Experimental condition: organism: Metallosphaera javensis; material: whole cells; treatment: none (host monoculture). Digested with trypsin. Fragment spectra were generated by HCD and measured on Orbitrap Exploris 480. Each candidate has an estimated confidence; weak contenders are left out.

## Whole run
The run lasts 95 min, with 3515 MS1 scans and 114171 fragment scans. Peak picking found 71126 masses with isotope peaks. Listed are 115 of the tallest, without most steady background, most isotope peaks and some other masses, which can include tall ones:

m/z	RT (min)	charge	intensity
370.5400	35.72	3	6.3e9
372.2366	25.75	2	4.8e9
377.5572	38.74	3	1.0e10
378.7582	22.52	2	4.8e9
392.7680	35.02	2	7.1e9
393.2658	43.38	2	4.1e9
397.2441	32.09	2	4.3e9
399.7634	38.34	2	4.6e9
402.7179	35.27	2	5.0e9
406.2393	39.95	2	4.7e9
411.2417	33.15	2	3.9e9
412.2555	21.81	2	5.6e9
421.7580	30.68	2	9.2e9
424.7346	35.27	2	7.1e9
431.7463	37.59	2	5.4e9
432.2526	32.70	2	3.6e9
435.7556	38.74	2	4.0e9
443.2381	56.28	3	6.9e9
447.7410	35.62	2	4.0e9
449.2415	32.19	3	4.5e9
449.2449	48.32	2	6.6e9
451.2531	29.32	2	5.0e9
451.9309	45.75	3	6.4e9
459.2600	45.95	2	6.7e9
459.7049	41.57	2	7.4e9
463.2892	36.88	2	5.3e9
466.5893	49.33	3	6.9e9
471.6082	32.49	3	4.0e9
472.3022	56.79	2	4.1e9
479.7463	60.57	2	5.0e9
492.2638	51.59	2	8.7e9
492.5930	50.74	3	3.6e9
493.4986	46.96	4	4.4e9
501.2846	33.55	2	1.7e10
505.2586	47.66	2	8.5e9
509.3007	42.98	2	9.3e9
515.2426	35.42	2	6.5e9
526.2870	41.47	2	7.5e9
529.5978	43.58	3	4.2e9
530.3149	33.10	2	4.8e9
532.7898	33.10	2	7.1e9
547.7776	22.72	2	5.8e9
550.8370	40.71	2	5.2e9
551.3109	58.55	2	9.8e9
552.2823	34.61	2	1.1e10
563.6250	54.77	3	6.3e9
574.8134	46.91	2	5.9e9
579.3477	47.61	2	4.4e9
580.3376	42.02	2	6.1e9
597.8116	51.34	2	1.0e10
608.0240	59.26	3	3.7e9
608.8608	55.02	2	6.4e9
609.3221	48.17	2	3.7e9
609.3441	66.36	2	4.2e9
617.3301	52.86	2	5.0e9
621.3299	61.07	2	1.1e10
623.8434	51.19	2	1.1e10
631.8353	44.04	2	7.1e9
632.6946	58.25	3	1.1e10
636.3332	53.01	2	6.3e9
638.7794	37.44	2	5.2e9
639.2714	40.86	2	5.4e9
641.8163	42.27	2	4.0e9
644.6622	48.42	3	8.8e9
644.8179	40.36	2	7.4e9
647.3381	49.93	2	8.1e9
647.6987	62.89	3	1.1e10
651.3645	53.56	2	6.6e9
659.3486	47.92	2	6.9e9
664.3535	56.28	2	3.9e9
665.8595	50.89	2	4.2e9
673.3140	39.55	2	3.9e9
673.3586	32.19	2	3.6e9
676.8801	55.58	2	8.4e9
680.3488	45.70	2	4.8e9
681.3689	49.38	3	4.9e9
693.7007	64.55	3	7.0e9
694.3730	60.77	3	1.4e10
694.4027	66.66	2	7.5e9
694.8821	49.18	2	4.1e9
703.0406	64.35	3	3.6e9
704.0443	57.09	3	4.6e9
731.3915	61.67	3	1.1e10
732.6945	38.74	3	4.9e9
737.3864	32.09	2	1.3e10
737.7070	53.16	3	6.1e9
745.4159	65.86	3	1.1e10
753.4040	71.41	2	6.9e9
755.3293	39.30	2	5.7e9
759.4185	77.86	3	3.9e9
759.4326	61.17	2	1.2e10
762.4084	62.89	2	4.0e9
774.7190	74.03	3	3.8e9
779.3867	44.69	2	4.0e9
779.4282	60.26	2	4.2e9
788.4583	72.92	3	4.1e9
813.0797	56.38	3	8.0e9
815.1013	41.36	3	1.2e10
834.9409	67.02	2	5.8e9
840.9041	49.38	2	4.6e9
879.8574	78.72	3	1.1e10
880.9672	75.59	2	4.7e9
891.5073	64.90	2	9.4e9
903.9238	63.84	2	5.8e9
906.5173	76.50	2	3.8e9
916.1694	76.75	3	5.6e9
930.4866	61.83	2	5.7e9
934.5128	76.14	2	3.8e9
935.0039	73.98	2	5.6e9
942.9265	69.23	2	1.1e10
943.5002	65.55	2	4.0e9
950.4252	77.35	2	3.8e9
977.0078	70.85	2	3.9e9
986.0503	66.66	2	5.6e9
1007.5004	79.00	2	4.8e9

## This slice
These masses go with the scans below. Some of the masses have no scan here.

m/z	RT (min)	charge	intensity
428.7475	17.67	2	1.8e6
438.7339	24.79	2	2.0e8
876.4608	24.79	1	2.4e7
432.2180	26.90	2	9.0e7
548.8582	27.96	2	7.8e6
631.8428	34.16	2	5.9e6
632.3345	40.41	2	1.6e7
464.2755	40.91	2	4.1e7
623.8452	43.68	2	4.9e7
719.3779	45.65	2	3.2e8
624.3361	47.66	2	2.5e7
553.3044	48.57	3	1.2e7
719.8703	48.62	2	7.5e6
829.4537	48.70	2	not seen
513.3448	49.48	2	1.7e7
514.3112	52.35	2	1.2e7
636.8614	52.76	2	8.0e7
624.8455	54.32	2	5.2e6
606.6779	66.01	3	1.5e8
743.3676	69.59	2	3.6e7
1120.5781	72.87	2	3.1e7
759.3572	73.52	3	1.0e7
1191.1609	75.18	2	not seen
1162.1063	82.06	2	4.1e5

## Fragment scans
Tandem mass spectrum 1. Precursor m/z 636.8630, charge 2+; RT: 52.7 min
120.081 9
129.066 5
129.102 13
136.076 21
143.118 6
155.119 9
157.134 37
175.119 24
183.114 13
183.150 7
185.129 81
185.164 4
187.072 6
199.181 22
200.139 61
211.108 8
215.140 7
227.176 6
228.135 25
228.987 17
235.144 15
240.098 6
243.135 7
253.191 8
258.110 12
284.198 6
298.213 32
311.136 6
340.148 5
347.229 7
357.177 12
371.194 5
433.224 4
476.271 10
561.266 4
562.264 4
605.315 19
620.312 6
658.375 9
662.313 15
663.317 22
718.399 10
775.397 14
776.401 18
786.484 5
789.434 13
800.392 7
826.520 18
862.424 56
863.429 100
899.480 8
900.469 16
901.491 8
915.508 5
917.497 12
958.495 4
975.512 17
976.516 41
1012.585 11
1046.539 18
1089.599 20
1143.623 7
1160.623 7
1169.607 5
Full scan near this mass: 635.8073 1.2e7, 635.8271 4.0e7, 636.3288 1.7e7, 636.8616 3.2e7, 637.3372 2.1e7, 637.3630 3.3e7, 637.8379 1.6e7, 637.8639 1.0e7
Call: none found

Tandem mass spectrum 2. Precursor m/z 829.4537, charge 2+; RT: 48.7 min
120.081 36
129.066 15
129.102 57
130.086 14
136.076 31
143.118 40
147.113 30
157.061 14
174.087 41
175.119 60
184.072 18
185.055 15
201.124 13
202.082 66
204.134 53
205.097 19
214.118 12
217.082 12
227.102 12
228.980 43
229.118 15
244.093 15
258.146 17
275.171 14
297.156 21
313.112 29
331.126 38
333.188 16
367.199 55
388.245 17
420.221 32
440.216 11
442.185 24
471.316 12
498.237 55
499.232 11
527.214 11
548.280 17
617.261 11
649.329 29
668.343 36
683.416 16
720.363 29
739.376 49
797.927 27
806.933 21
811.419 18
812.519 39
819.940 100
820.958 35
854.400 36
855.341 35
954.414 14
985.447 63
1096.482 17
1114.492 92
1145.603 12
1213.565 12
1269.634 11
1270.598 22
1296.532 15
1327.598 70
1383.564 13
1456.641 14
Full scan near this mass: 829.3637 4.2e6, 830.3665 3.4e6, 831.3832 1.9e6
Call: EALAKIVEGLTEQEK, 60%
Annotation:
y1	147.113
y10	1145.603
y1-18	129.102
y1-17	130.086
y2-18	258.146
b4-18	367.199

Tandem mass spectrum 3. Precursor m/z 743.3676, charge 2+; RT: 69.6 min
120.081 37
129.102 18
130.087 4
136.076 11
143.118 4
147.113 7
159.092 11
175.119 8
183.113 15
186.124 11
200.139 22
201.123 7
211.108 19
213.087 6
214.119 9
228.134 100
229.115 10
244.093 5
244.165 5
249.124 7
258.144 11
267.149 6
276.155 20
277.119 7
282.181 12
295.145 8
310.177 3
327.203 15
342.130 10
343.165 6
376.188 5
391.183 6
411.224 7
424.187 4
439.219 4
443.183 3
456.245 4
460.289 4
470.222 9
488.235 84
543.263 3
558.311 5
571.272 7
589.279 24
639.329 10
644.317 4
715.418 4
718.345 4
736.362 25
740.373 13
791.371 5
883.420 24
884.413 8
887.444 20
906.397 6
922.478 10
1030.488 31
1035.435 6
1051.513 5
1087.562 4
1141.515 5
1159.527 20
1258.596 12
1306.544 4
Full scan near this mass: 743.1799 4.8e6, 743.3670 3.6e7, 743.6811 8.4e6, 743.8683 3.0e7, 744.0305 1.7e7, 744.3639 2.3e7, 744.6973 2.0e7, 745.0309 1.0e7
Call: LNVEFFFTPDEK, 99%
Annotation:
y1	147.113
y2	276.155
y3	391.183
y4	488.235
y5	589.279
y7	883.420
y8	1030.488
y9	1159.527
y10	1258.596
b2	228.134
b3	327.203
b4	456.245
y1-18	129.102
y1-17	130.087
y2-18	258.144
y4-18	470.222
y5-18	571.272
y6-18	718.345
y9-18	1141.515
b2-17	211.108
b3-17	310.177
b4-17	439.219
a2	200.139
int NV-28	186.124
int PD	213.087
int NV	214.119
int FT	249.124
int FF-28	267.149
int EF	277.119
int FF	295.145
int PDE	342.130
int VEF	376.188
int EFF	424.187
int FFFT	543.263
imm. F	120.081
Looks chimeric with: TAREEGFDEAAEWFETLAR (3+), giving y1 175.119, y4 460.289, b7 791.371, b8 906.397, y7 922.478, b9 1035.435

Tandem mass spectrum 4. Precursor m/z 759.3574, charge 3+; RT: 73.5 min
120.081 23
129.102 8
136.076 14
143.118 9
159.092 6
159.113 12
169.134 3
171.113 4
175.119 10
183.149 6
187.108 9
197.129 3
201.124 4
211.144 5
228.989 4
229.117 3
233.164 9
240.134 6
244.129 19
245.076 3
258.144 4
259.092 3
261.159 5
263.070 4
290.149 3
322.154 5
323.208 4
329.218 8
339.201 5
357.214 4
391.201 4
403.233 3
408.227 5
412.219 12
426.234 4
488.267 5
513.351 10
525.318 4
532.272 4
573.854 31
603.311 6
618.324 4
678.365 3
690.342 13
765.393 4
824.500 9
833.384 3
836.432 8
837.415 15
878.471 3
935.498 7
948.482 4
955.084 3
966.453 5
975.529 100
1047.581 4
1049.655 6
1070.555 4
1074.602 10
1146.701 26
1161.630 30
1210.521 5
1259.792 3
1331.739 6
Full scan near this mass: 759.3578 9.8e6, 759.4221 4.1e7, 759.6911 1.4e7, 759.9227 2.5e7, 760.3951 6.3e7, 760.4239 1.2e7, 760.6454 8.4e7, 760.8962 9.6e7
Call: KFNEVFAVMDEEFSAELDR, 99%
Annotation:
y1	175.119
y2	290.149
y3	403.233
y4	532.272
y5	603.311
y6	690.342
y7	837.415
y8	966.453
y10	1210.521
b5	618.324
b6	765.393
b7	836.432
b8	935.498
imm. F	120.081

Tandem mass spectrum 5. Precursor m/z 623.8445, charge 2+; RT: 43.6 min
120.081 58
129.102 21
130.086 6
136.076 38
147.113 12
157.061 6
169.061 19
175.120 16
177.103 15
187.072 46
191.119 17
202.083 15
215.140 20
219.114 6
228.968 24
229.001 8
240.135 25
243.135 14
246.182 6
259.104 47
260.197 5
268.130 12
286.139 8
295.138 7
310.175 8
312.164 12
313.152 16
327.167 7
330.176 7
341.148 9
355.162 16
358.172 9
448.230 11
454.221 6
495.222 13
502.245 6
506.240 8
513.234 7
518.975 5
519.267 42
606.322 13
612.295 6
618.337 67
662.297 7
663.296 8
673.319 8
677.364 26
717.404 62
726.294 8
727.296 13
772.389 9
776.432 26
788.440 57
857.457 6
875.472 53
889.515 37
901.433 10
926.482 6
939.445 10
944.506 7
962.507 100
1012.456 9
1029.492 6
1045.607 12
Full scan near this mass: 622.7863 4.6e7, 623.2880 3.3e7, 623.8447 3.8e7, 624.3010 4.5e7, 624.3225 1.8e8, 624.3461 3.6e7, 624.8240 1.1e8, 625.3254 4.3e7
Call: SNGVIVASAGMLK, 99%
Annotation:
y1	147.113
y2	260.197
y6	606.322
y7	677.364
y8	776.432
y9	889.515
y11	1045.607
b2	202.083
b3	259.104
b4	358.172
y1-18	129.102
y1-17	130.086
b4-17	341.148
a4	330.176

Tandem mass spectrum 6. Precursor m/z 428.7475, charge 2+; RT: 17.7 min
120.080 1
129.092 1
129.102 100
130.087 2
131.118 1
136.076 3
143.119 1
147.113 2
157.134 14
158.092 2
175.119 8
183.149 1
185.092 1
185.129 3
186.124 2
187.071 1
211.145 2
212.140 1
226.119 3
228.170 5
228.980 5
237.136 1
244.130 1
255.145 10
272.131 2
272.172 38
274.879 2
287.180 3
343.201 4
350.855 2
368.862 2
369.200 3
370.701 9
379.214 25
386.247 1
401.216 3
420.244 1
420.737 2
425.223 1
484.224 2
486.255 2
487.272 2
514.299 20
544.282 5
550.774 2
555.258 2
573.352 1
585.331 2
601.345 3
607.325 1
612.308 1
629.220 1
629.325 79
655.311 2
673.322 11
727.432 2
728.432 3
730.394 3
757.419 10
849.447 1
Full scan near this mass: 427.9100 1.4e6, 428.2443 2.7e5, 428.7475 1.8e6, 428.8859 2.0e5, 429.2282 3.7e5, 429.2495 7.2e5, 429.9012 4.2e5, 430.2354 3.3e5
Call: VKDLEPR, 99%
Annotation:
y1	175.119
y2	272.172
y3	401.216
y4	514.299
y5	629.325
y6	757.419
y6^2	379.214
b2	228.170
b3	343.201
b5	585.331
y1-17	158.092
y2-17	255.145
y5-17	612.308
y6-17^2	370.701
b2-17	211.145
int KD	244.130
int KDLE	486.255

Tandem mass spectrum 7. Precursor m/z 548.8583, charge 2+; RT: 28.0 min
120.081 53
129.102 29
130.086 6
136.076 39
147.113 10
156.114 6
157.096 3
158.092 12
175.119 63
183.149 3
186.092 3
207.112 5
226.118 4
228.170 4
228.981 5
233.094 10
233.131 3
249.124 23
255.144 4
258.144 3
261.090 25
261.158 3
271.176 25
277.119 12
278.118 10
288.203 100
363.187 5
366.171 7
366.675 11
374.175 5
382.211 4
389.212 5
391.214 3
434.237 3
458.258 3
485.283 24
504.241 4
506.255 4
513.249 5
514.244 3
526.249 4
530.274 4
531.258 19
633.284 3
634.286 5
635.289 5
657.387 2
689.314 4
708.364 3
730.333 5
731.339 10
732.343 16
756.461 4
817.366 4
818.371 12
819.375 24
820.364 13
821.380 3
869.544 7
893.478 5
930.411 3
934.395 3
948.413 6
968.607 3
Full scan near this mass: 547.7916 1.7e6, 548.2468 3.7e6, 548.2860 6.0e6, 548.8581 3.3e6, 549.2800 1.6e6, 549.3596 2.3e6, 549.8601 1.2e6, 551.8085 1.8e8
Call: KVLVVGSGPIK, 90%
Annotation:
y1	147.113
y7	657.387
y8	756.461
y9	869.544
y10	968.607
b2	228.170
y1-18	129.102
y1-17	130.086

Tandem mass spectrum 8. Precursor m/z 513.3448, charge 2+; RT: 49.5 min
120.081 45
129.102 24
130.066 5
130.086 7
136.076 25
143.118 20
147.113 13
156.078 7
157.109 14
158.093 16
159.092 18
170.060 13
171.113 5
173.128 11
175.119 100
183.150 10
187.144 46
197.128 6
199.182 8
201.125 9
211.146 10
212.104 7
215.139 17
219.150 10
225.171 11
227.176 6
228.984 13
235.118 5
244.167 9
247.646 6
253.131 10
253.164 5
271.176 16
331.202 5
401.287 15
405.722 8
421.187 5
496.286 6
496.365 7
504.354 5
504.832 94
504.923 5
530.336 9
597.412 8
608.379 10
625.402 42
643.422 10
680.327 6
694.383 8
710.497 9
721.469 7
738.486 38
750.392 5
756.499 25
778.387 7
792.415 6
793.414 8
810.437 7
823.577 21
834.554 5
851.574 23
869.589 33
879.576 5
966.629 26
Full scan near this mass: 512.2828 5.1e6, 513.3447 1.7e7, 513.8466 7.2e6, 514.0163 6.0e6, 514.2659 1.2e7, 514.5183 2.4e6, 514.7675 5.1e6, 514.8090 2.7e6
Call: RLLIELLR, 98%
Annotation:
y1	175.119
y3	401.287
y4	530.336
y5	643.422
y6	756.499
y7	869.589
b4	496.365
b5	625.402
b6	738.486
b7	851.574
y1-18	157.109
y1-17	158.093
y2-17	271.176
b2-17	253.164
b5-17	608.379
b6-17	721.469
b7-17	834.554
a5	597.412
a6	710.497
a7	823.577
precursor-17^2	504.832
int LL-28	199.182
int LL	227.176

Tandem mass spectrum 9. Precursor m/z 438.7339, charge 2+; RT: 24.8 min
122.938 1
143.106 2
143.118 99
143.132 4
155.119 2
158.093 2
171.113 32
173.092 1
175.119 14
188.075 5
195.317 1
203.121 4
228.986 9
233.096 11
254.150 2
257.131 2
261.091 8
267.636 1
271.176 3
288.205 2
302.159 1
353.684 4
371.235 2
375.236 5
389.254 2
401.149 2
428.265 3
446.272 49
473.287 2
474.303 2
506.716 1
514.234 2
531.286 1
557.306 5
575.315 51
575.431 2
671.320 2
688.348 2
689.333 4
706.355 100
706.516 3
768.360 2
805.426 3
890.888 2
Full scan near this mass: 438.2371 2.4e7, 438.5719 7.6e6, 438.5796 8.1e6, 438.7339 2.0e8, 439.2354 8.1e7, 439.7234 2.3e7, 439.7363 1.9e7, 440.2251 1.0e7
Call: AVMEGTIR, 99%
Annotation:
y1	175.119
y2	288.205
y3	389.254
y4	446.272
y5	575.315
y6	706.355
y6^2	353.684
y7	805.426
b2	171.113
b3	302.159
y1-17	158.093
y2-17	271.176
y3-18	371.235
y4-18	428.265
y5-18	557.306
y6-18	688.348
y6-17	689.333
a2	143.118
int ME-28	233.096
int ME	261.091

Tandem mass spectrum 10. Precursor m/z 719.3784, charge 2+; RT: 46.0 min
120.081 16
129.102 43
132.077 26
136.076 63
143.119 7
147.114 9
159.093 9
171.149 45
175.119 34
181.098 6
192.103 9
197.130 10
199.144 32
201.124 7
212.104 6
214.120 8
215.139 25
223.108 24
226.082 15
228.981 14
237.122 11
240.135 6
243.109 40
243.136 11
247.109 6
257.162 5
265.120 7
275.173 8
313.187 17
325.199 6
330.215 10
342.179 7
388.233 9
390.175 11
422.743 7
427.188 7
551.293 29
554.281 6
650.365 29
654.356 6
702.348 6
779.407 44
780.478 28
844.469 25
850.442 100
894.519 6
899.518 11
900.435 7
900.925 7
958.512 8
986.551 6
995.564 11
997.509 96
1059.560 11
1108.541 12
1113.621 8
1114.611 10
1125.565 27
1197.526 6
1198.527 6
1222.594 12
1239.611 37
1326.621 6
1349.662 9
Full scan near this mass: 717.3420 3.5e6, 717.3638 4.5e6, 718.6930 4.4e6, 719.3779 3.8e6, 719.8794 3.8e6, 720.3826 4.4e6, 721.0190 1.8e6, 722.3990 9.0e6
Call: VVNQFAEVYNVR, 99%
Annotation:
y1	175.119
y3	388.233
y4	551.293
y5	650.365
y6	779.407
y7	850.442
y8	997.509
y9	1125.565
y10	1239.611
b2	199.144
b3	313.187
y2-17	257.162
y9-17	1108.541
y9-18^2	554.281
y10-17	1222.594
a2	171.149
int VN	214.120
int NQ	243.109
int VNQ	342.179
int NQF	390.175
imm. F	120.081
imm. Y	136.076

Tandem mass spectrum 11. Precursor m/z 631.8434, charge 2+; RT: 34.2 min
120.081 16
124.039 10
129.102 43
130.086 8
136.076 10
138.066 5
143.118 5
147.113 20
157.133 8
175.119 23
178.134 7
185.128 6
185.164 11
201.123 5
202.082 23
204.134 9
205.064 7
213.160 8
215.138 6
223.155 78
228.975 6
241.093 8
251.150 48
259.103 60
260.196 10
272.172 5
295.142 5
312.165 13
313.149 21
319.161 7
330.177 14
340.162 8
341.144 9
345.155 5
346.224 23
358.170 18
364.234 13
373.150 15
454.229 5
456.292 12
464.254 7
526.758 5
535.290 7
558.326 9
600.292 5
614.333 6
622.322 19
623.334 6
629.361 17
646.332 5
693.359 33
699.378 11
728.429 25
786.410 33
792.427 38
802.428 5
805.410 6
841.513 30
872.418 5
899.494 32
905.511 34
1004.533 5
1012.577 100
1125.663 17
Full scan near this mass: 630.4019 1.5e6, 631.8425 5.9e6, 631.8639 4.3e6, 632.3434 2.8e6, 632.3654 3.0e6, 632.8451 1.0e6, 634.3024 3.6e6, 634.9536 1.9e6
Compared with scan 5, the neutral mass is about 16.00 Da heavier. Recurring here: that scan's b2, b3, b4, y1 and y2. Shifted by that mass: scan 5's y6 to 622.322, y7 to 693.359, y8 to 792.427, y9 to 905.511.
Call: SNGVIVASAGM[+15.9949]LK, 99%
Annotation:
y1	147.113
y2	260.196
y4	464.254
y5	535.290
y6	622.322
y7	693.359
y8	792.427
y9	905.511
b2	202.082
b3	259.103
b4	358.170
y1-18	129.102
y1-17	130.086
y6-64	558.326
y7-64	629.361
y8-64	728.429
y9-64	841.513
b3-18	241.093
b4-18	340.162
b4-17	341.144
b5-17	454.229
a4	330.177
precursor-17^2	623.334

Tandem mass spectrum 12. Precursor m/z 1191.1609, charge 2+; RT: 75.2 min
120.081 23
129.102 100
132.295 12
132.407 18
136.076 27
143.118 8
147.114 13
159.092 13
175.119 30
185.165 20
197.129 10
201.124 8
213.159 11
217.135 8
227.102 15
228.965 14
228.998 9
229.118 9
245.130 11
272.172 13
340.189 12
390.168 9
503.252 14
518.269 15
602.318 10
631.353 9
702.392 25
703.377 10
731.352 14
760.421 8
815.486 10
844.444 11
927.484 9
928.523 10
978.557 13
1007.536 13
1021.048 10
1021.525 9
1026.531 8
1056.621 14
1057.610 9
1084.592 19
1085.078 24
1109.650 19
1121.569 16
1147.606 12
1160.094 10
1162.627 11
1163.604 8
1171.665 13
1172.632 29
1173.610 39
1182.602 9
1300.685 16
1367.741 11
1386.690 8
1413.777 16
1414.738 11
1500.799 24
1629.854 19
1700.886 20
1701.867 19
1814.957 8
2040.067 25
Call: LVKPELAESLEDQLIALAQSGR as its M+1 isotope, 99%
Annotation:
y1	175.119
y5	518.269
y6	631.353
y7	702.392
y8	815.486
y10	1056.621
y12	1300.685
y13	1413.777
y14	1500.799
y15	1629.854
y16	1700.886
y19	2040.067
y20^2	1084.592
b2	213.159
a2	185.165
int PEL	340.189

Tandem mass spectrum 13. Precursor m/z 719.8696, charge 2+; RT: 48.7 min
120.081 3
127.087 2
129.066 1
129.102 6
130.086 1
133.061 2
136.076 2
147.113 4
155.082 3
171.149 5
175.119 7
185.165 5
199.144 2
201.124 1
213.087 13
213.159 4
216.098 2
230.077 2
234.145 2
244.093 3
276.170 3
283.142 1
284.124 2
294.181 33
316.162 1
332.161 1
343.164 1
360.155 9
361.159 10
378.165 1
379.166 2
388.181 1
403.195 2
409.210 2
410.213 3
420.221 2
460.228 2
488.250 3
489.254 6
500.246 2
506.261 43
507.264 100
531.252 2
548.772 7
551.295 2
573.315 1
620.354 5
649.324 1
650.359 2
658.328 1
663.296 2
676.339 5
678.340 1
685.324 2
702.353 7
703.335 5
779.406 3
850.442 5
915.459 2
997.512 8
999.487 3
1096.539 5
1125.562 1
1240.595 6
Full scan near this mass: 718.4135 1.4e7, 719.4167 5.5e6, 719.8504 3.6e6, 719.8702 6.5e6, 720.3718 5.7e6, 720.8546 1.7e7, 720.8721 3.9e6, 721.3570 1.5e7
Relative to scan 10, this peptide measures about 0.98 Da heavier. The peaks in common include that scan's b2, y1, y4, y5, y6, y7, y8 and y9. Shifted by that mass: scan 10's y10 to 1240.595.
Call: VVN[+0.9840]QFAEVYNVR, 85%
Annotation:
y1	175.119
y4	551.295
y5	650.359
y6	779.406
y7	850.442
y8	997.512
y9	1125.562
y10	1240.595
b2	199.144
a2	171.149
imm. F	120.081
imm. Y	136.076

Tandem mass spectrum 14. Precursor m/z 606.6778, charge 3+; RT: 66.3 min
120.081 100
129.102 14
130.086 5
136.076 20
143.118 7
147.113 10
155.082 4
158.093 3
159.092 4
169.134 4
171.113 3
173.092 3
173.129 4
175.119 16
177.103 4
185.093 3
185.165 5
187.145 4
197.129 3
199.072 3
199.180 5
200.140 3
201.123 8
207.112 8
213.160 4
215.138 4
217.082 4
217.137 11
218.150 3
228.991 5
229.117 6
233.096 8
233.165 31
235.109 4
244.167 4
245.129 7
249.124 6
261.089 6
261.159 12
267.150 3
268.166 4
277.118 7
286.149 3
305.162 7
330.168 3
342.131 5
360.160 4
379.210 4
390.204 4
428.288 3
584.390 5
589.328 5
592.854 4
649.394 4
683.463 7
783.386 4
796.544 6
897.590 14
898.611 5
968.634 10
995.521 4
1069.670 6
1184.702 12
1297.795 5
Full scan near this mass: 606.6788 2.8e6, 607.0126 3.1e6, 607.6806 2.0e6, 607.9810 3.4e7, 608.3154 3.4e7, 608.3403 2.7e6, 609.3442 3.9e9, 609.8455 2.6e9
Call: LFEMLDTATLVRPIAK, 99%
Annotation:
y1	147.113
y2	218.150
y4	428.288
y5	584.390
y6	683.463
y7	796.544
y8	897.590
y9	968.634
y10	1069.670
y11	1184.702
y11^2	592.854
y12	1297.795
y12^2	649.394
b2	261.159
b3	390.204
y1-18	129.102
y1-17	130.086
y2-18	200.140
y2-17	201.123
a2	233.165
int TA-18	155.082
int TA	173.092
int LV-28	185.165
int TL-28	187.145
int TL-18	197.129
int DT-18	199.072
int LV	213.160
int TL	215.138
int DT	217.082
int LD	229.117
int EM-28	233.096
int FE-28	249.124
int EM	261.089
int FE	277.118
int LDT	330.168
int MLD	360.160
imm. F	120.081

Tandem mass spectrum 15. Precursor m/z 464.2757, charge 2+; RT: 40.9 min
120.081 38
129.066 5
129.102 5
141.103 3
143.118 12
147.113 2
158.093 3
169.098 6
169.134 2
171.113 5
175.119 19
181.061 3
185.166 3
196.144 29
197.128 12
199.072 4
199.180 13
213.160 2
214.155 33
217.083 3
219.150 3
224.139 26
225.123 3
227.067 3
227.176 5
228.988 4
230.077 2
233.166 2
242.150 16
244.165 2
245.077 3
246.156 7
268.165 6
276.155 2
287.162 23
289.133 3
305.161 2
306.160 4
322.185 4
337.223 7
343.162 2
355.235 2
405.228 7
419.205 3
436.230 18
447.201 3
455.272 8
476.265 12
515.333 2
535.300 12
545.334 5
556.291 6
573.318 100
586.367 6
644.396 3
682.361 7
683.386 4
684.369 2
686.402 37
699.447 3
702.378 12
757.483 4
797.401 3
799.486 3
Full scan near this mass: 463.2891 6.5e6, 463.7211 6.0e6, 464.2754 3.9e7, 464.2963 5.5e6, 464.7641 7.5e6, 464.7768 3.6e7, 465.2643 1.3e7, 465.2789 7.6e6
Call: QIIPAVMR, 99%
Annotation:
y1	175.119
y2	306.160
y3	405.228
y4	476.265
y5	573.318
y5^2	287.162
y6	686.402
y7	799.486
b2	242.150
b3	355.235
y1-17	158.093
y2-17	289.133
y5-17	556.291
b2-18	224.139
b2-17	225.123
b3-18	337.223
a2	214.155
precursor-18^2	455.272
int PA-28	141.103
int AV-28	143.118
int PA	169.098
int AV	171.113
int II-28	199.180
int II	227.176
int PAV	268.165

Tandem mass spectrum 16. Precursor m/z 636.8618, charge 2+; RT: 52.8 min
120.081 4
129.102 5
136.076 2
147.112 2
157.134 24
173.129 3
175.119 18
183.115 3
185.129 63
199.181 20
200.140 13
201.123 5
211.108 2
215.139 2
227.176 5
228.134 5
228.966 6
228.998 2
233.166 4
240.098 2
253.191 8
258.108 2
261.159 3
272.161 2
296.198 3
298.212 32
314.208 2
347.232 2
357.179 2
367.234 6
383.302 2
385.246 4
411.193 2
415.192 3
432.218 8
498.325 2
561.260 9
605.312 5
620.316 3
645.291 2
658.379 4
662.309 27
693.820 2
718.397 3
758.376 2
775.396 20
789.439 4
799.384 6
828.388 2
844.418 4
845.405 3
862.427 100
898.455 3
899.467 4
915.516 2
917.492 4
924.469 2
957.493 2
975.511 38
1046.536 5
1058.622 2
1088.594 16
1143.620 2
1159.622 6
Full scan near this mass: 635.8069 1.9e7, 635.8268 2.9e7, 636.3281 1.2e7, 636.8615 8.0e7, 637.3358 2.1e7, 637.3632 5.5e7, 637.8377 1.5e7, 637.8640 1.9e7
Call: unassigned

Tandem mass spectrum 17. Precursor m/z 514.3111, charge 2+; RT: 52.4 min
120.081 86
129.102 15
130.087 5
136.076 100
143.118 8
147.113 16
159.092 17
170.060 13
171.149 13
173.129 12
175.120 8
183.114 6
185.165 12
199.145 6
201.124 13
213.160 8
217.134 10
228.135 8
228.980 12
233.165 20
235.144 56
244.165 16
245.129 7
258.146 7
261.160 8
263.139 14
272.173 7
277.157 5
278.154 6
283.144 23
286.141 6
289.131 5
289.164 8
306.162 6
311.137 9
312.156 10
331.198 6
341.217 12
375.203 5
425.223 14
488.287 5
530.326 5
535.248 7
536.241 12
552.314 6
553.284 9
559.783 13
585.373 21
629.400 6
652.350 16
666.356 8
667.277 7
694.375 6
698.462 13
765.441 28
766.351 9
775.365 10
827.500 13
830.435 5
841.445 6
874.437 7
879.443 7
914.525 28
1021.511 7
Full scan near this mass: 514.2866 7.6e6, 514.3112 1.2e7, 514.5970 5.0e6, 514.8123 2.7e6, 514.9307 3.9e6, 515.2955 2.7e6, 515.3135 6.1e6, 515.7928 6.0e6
Call: ISELSLLPR, 99%
Annotation:
y1	175.120
y2	272.173
y5	585.373
y6	698.462
y7	827.500
y8	914.525
b2	201.124
y6-17^2	341.217
b2-18	183.114
b3-18	312.156
a2	173.129

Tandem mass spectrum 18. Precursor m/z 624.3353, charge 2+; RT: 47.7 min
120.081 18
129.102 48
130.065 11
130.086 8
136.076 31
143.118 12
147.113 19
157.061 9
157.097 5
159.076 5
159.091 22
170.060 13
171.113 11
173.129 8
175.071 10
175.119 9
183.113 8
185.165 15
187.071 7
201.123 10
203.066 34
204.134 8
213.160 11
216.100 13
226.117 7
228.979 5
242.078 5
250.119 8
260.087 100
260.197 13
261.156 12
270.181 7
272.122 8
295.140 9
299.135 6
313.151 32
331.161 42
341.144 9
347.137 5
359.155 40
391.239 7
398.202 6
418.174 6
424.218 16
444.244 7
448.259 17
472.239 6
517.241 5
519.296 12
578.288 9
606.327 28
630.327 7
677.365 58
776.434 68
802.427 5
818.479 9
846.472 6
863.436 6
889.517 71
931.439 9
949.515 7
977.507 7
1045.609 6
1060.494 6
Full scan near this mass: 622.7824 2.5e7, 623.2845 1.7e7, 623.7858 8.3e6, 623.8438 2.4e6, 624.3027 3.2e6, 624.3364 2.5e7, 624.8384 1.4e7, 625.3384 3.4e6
Against scan 5, this peptide measures about 0.98 Da heavier. Recurring here: scan 5's y1, y2, y6, y7, y8, y9 and y11. Shifted by that mass: scan 5's b2 to 203.066, b3 to 260.087, b4 to 359.155.
Call: SN[+0.9840]GVIVASAGMLK, 98%
Annotation:
y1	147.113
y2	260.197
y3	391.239
y4	448.259
y5	519.296
y6	606.327
y7	677.365
y8	776.434
y9	889.517
y11	1045.609
b2	203.066
b3	260.087
b4	359.155
b5	472.239
y1-18	129.102
y1-17	130.086
b3-18	242.078
b4-18	341.144
a2	175.071
a4	331.161
a5	444.244
int VA-28	143.118
int GV	157.097
int AS	159.076
int VA	171.113
int VI-28	185.165
int VI	213.160
int GVI	270.181
int N[+0.9840]GV	272.122
int SAGM	347.137

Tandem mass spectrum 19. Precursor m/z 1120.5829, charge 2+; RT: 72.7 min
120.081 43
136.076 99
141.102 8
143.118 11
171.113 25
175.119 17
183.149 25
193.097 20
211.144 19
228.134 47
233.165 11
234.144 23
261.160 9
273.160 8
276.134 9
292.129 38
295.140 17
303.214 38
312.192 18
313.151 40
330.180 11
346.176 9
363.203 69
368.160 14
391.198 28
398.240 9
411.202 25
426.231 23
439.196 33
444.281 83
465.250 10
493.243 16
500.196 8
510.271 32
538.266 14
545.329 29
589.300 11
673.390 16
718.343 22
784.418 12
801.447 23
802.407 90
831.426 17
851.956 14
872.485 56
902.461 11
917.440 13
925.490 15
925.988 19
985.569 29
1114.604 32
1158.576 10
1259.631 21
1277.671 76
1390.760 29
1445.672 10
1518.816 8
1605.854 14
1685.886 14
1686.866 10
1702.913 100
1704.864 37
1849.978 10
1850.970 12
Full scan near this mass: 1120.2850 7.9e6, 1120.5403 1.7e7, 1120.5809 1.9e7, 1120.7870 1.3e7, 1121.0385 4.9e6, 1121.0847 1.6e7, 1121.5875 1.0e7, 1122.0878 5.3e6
Call: VAGYFPSQIYEIAQQTPLSK, 99%
Annotation:
y2	234.144
y4	444.281
y5	545.329
y6	673.390
y7	801.447
y8	872.485
y9	985.569
y10	1114.604
y11	1277.671
y12	1390.760
y13	1518.816
y14	1605.854
y15	1702.913
y15^2	851.956
y16	1849.978
y16^2	925.490
b2	171.113
b3	228.134
b4	391.198
b5	538.266
y7-17	784.418
y15-17	1685.886
a2	143.118
a4	363.203
a5	510.271
int PL-28	183.149
int PL	211.144
int AGY	292.129
int PSQ-18	295.140
int TPL	312.192
int PSQ	313.151
int GYF	368.160
int AGYF	439.196
int PSQIY	589.300
int PSQIYE	718.343
imm. F	120.081
imm. Y	136.076
y16^2 13C	925.988
y16 13C	1850.970

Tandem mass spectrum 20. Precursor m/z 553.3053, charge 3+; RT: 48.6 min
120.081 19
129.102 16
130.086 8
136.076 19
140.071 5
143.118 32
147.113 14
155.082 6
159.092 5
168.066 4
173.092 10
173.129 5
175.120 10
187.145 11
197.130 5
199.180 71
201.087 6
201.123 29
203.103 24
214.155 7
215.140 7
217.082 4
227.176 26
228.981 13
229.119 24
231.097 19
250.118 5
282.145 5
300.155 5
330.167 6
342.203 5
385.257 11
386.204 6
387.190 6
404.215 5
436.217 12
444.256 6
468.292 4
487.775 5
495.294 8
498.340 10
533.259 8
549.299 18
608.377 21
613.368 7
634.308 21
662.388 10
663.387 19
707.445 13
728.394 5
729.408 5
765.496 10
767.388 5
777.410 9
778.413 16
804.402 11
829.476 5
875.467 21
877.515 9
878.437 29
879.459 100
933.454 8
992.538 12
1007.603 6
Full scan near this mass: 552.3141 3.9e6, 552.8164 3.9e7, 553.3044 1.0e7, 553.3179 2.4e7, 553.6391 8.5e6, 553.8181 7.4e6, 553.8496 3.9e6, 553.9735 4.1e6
Call: EALAKIVEGLTEQEK, 99%
Annotation:
y1	147.113
y3	404.215
y4	533.259
y5	634.308
y7	804.402
y8	933.454
y13^2	729.408
b2	201.087
y1-18	129.102
y1-17	130.086
y3-18	386.204
y3-17	387.190
b5-18	495.294
b6-18	608.377
b7-18	707.445
a2	173.092

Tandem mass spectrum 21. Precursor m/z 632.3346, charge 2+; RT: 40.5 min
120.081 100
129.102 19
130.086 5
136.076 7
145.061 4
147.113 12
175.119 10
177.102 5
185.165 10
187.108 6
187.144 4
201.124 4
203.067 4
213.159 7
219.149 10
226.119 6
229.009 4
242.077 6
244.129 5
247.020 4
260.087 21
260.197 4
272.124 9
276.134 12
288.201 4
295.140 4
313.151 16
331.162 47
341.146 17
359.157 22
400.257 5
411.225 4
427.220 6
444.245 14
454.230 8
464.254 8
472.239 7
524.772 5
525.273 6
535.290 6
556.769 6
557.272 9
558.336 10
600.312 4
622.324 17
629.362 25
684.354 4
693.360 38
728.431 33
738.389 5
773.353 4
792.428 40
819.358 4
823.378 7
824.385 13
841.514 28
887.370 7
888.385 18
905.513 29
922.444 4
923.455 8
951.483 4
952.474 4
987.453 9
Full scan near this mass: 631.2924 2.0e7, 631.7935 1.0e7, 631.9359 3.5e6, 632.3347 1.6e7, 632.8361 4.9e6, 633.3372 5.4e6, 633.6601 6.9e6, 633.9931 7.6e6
Relative to scan 11, the neutral mass is about 0.98 Da heavier. Recurring here: scan 11's y1, y2, y4, y5, y6, y7, y8 and y9. Shifted by that mass: that scan's b2 to 203.067, b3 to 260.087, b4 to 359.157.
Call: SN[+0.9840]GVIVASAGM[+15.9949]LK, 99%
Annotation:
y1	147.113
y2	260.197
y4	464.254
y5	535.290
y6	622.324
y7	693.360
y8	792.428
y9	905.513
b2	203.067
b3	260.087
b4	359.157
b5	472.239
y1-18	129.102
y1-17	130.086
y4-64	400.257
y7-64	629.362
y8-64	728.431
y9-64	841.514
b3-18	242.077
b4-18	341.146
b5-18	454.230
b11-17	987.453
a4	331.162
a5	444.245
int N[+0.9840]GV	272.124

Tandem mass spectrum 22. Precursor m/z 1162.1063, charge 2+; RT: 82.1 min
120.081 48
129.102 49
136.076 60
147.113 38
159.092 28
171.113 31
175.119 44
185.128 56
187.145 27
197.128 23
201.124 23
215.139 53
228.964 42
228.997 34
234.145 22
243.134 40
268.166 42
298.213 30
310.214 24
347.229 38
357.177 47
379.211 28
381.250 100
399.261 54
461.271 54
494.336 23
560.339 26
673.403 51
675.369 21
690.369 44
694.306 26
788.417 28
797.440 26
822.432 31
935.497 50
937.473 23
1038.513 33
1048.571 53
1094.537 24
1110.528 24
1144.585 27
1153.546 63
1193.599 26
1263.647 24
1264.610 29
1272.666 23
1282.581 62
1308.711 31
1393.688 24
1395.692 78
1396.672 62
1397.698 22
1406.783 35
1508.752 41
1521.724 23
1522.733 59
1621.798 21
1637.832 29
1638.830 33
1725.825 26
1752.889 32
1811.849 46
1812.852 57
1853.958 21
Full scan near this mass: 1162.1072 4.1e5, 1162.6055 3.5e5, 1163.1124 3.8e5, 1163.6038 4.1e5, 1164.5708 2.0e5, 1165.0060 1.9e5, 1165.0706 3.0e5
Call: LALTISSELLEDTDFDVNTVK, 90%
Annotation:
y1	147.113
y3	347.229
y4	461.271
y5	560.339
y6	675.369
y7	822.432
y8	937.473
y9	1038.513
y10	1153.546
y11	1282.581
y13	1508.752
y16	1811.849
b2	185.128
b3	298.213
b4	399.261
y1-18	129.102
b4-18	381.250
b5-18	494.336
b8-18	797.440
imm. F	120.081
y16 13C	1812.852

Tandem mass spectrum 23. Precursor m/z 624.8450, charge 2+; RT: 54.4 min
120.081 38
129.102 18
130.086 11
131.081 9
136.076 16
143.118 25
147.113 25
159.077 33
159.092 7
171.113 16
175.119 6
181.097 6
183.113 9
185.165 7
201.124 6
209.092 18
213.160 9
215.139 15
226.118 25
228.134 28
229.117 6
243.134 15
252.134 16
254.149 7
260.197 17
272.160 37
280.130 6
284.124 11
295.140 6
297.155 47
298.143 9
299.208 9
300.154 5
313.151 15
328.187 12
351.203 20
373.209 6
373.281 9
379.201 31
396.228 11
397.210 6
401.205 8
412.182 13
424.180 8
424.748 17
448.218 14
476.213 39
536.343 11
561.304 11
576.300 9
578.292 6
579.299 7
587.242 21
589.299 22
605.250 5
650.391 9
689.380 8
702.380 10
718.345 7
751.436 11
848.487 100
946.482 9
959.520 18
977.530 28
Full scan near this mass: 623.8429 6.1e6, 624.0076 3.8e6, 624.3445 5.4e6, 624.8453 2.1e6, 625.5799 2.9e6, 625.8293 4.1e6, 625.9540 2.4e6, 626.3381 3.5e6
Call: TGIEPTNYILK, 99%
Annotation:
y1	147.113
y2	260.197
y3	373.281
y4	536.343
y5	650.391
y6	751.436
y7	848.487
y7^2	424.748
y8	977.530
b2	159.077
b3	272.160
b4	401.205
y1-18	129.102
y1-17	130.086
y8-18	959.520
b3-18	254.149
a2	131.081
a4	373.209
int PTN-18	295.140
int GIE	300.154
int PTN	313.151
int GIEP	397.210
int PTNY	476.213
int PTNYI	589.299
int PTNYIL	702.380
imm. Y	136.076

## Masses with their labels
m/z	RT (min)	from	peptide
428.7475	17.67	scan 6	VKDLEPR
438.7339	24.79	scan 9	AVMEGTIR
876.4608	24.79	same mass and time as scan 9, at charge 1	AVMEGTIR
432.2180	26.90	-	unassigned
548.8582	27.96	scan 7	KVLVVGSGPIK
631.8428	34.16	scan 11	SNGVIVASAGM[+15.9949]LK
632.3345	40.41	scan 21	SN[+0.9840]GVIVASAGM[+15.9949]LK
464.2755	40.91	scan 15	QIIPAVMR
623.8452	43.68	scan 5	SNGVIVASAGMLK
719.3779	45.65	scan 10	VVNQFAEVYNVR
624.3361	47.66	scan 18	SN[+0.9840]GVIVASAGMLK
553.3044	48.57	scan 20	EALAKIVEGLTEQEK
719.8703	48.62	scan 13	VVN[+0.9840]QFAEVYNVR
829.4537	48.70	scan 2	EALAKIVEGLTEQEK (uncertain)
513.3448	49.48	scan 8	RLLIELLR
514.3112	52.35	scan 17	ISELSLLPR
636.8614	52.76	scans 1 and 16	unassigned
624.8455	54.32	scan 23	TGIEPTNYILK
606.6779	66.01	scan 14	LFEMLDTATLVRPIAK
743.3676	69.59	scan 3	LNVEFFFTPDEK
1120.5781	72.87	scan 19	VAGYFPSQIYEIAQQTPLSK
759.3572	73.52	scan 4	KFNEVFAVMDEEFSAELDR
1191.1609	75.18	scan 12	LVKPELAESLEDQLIALAQSGR as its M+1 isotope
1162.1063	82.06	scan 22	LALTISSELLEDTDFDVNTVK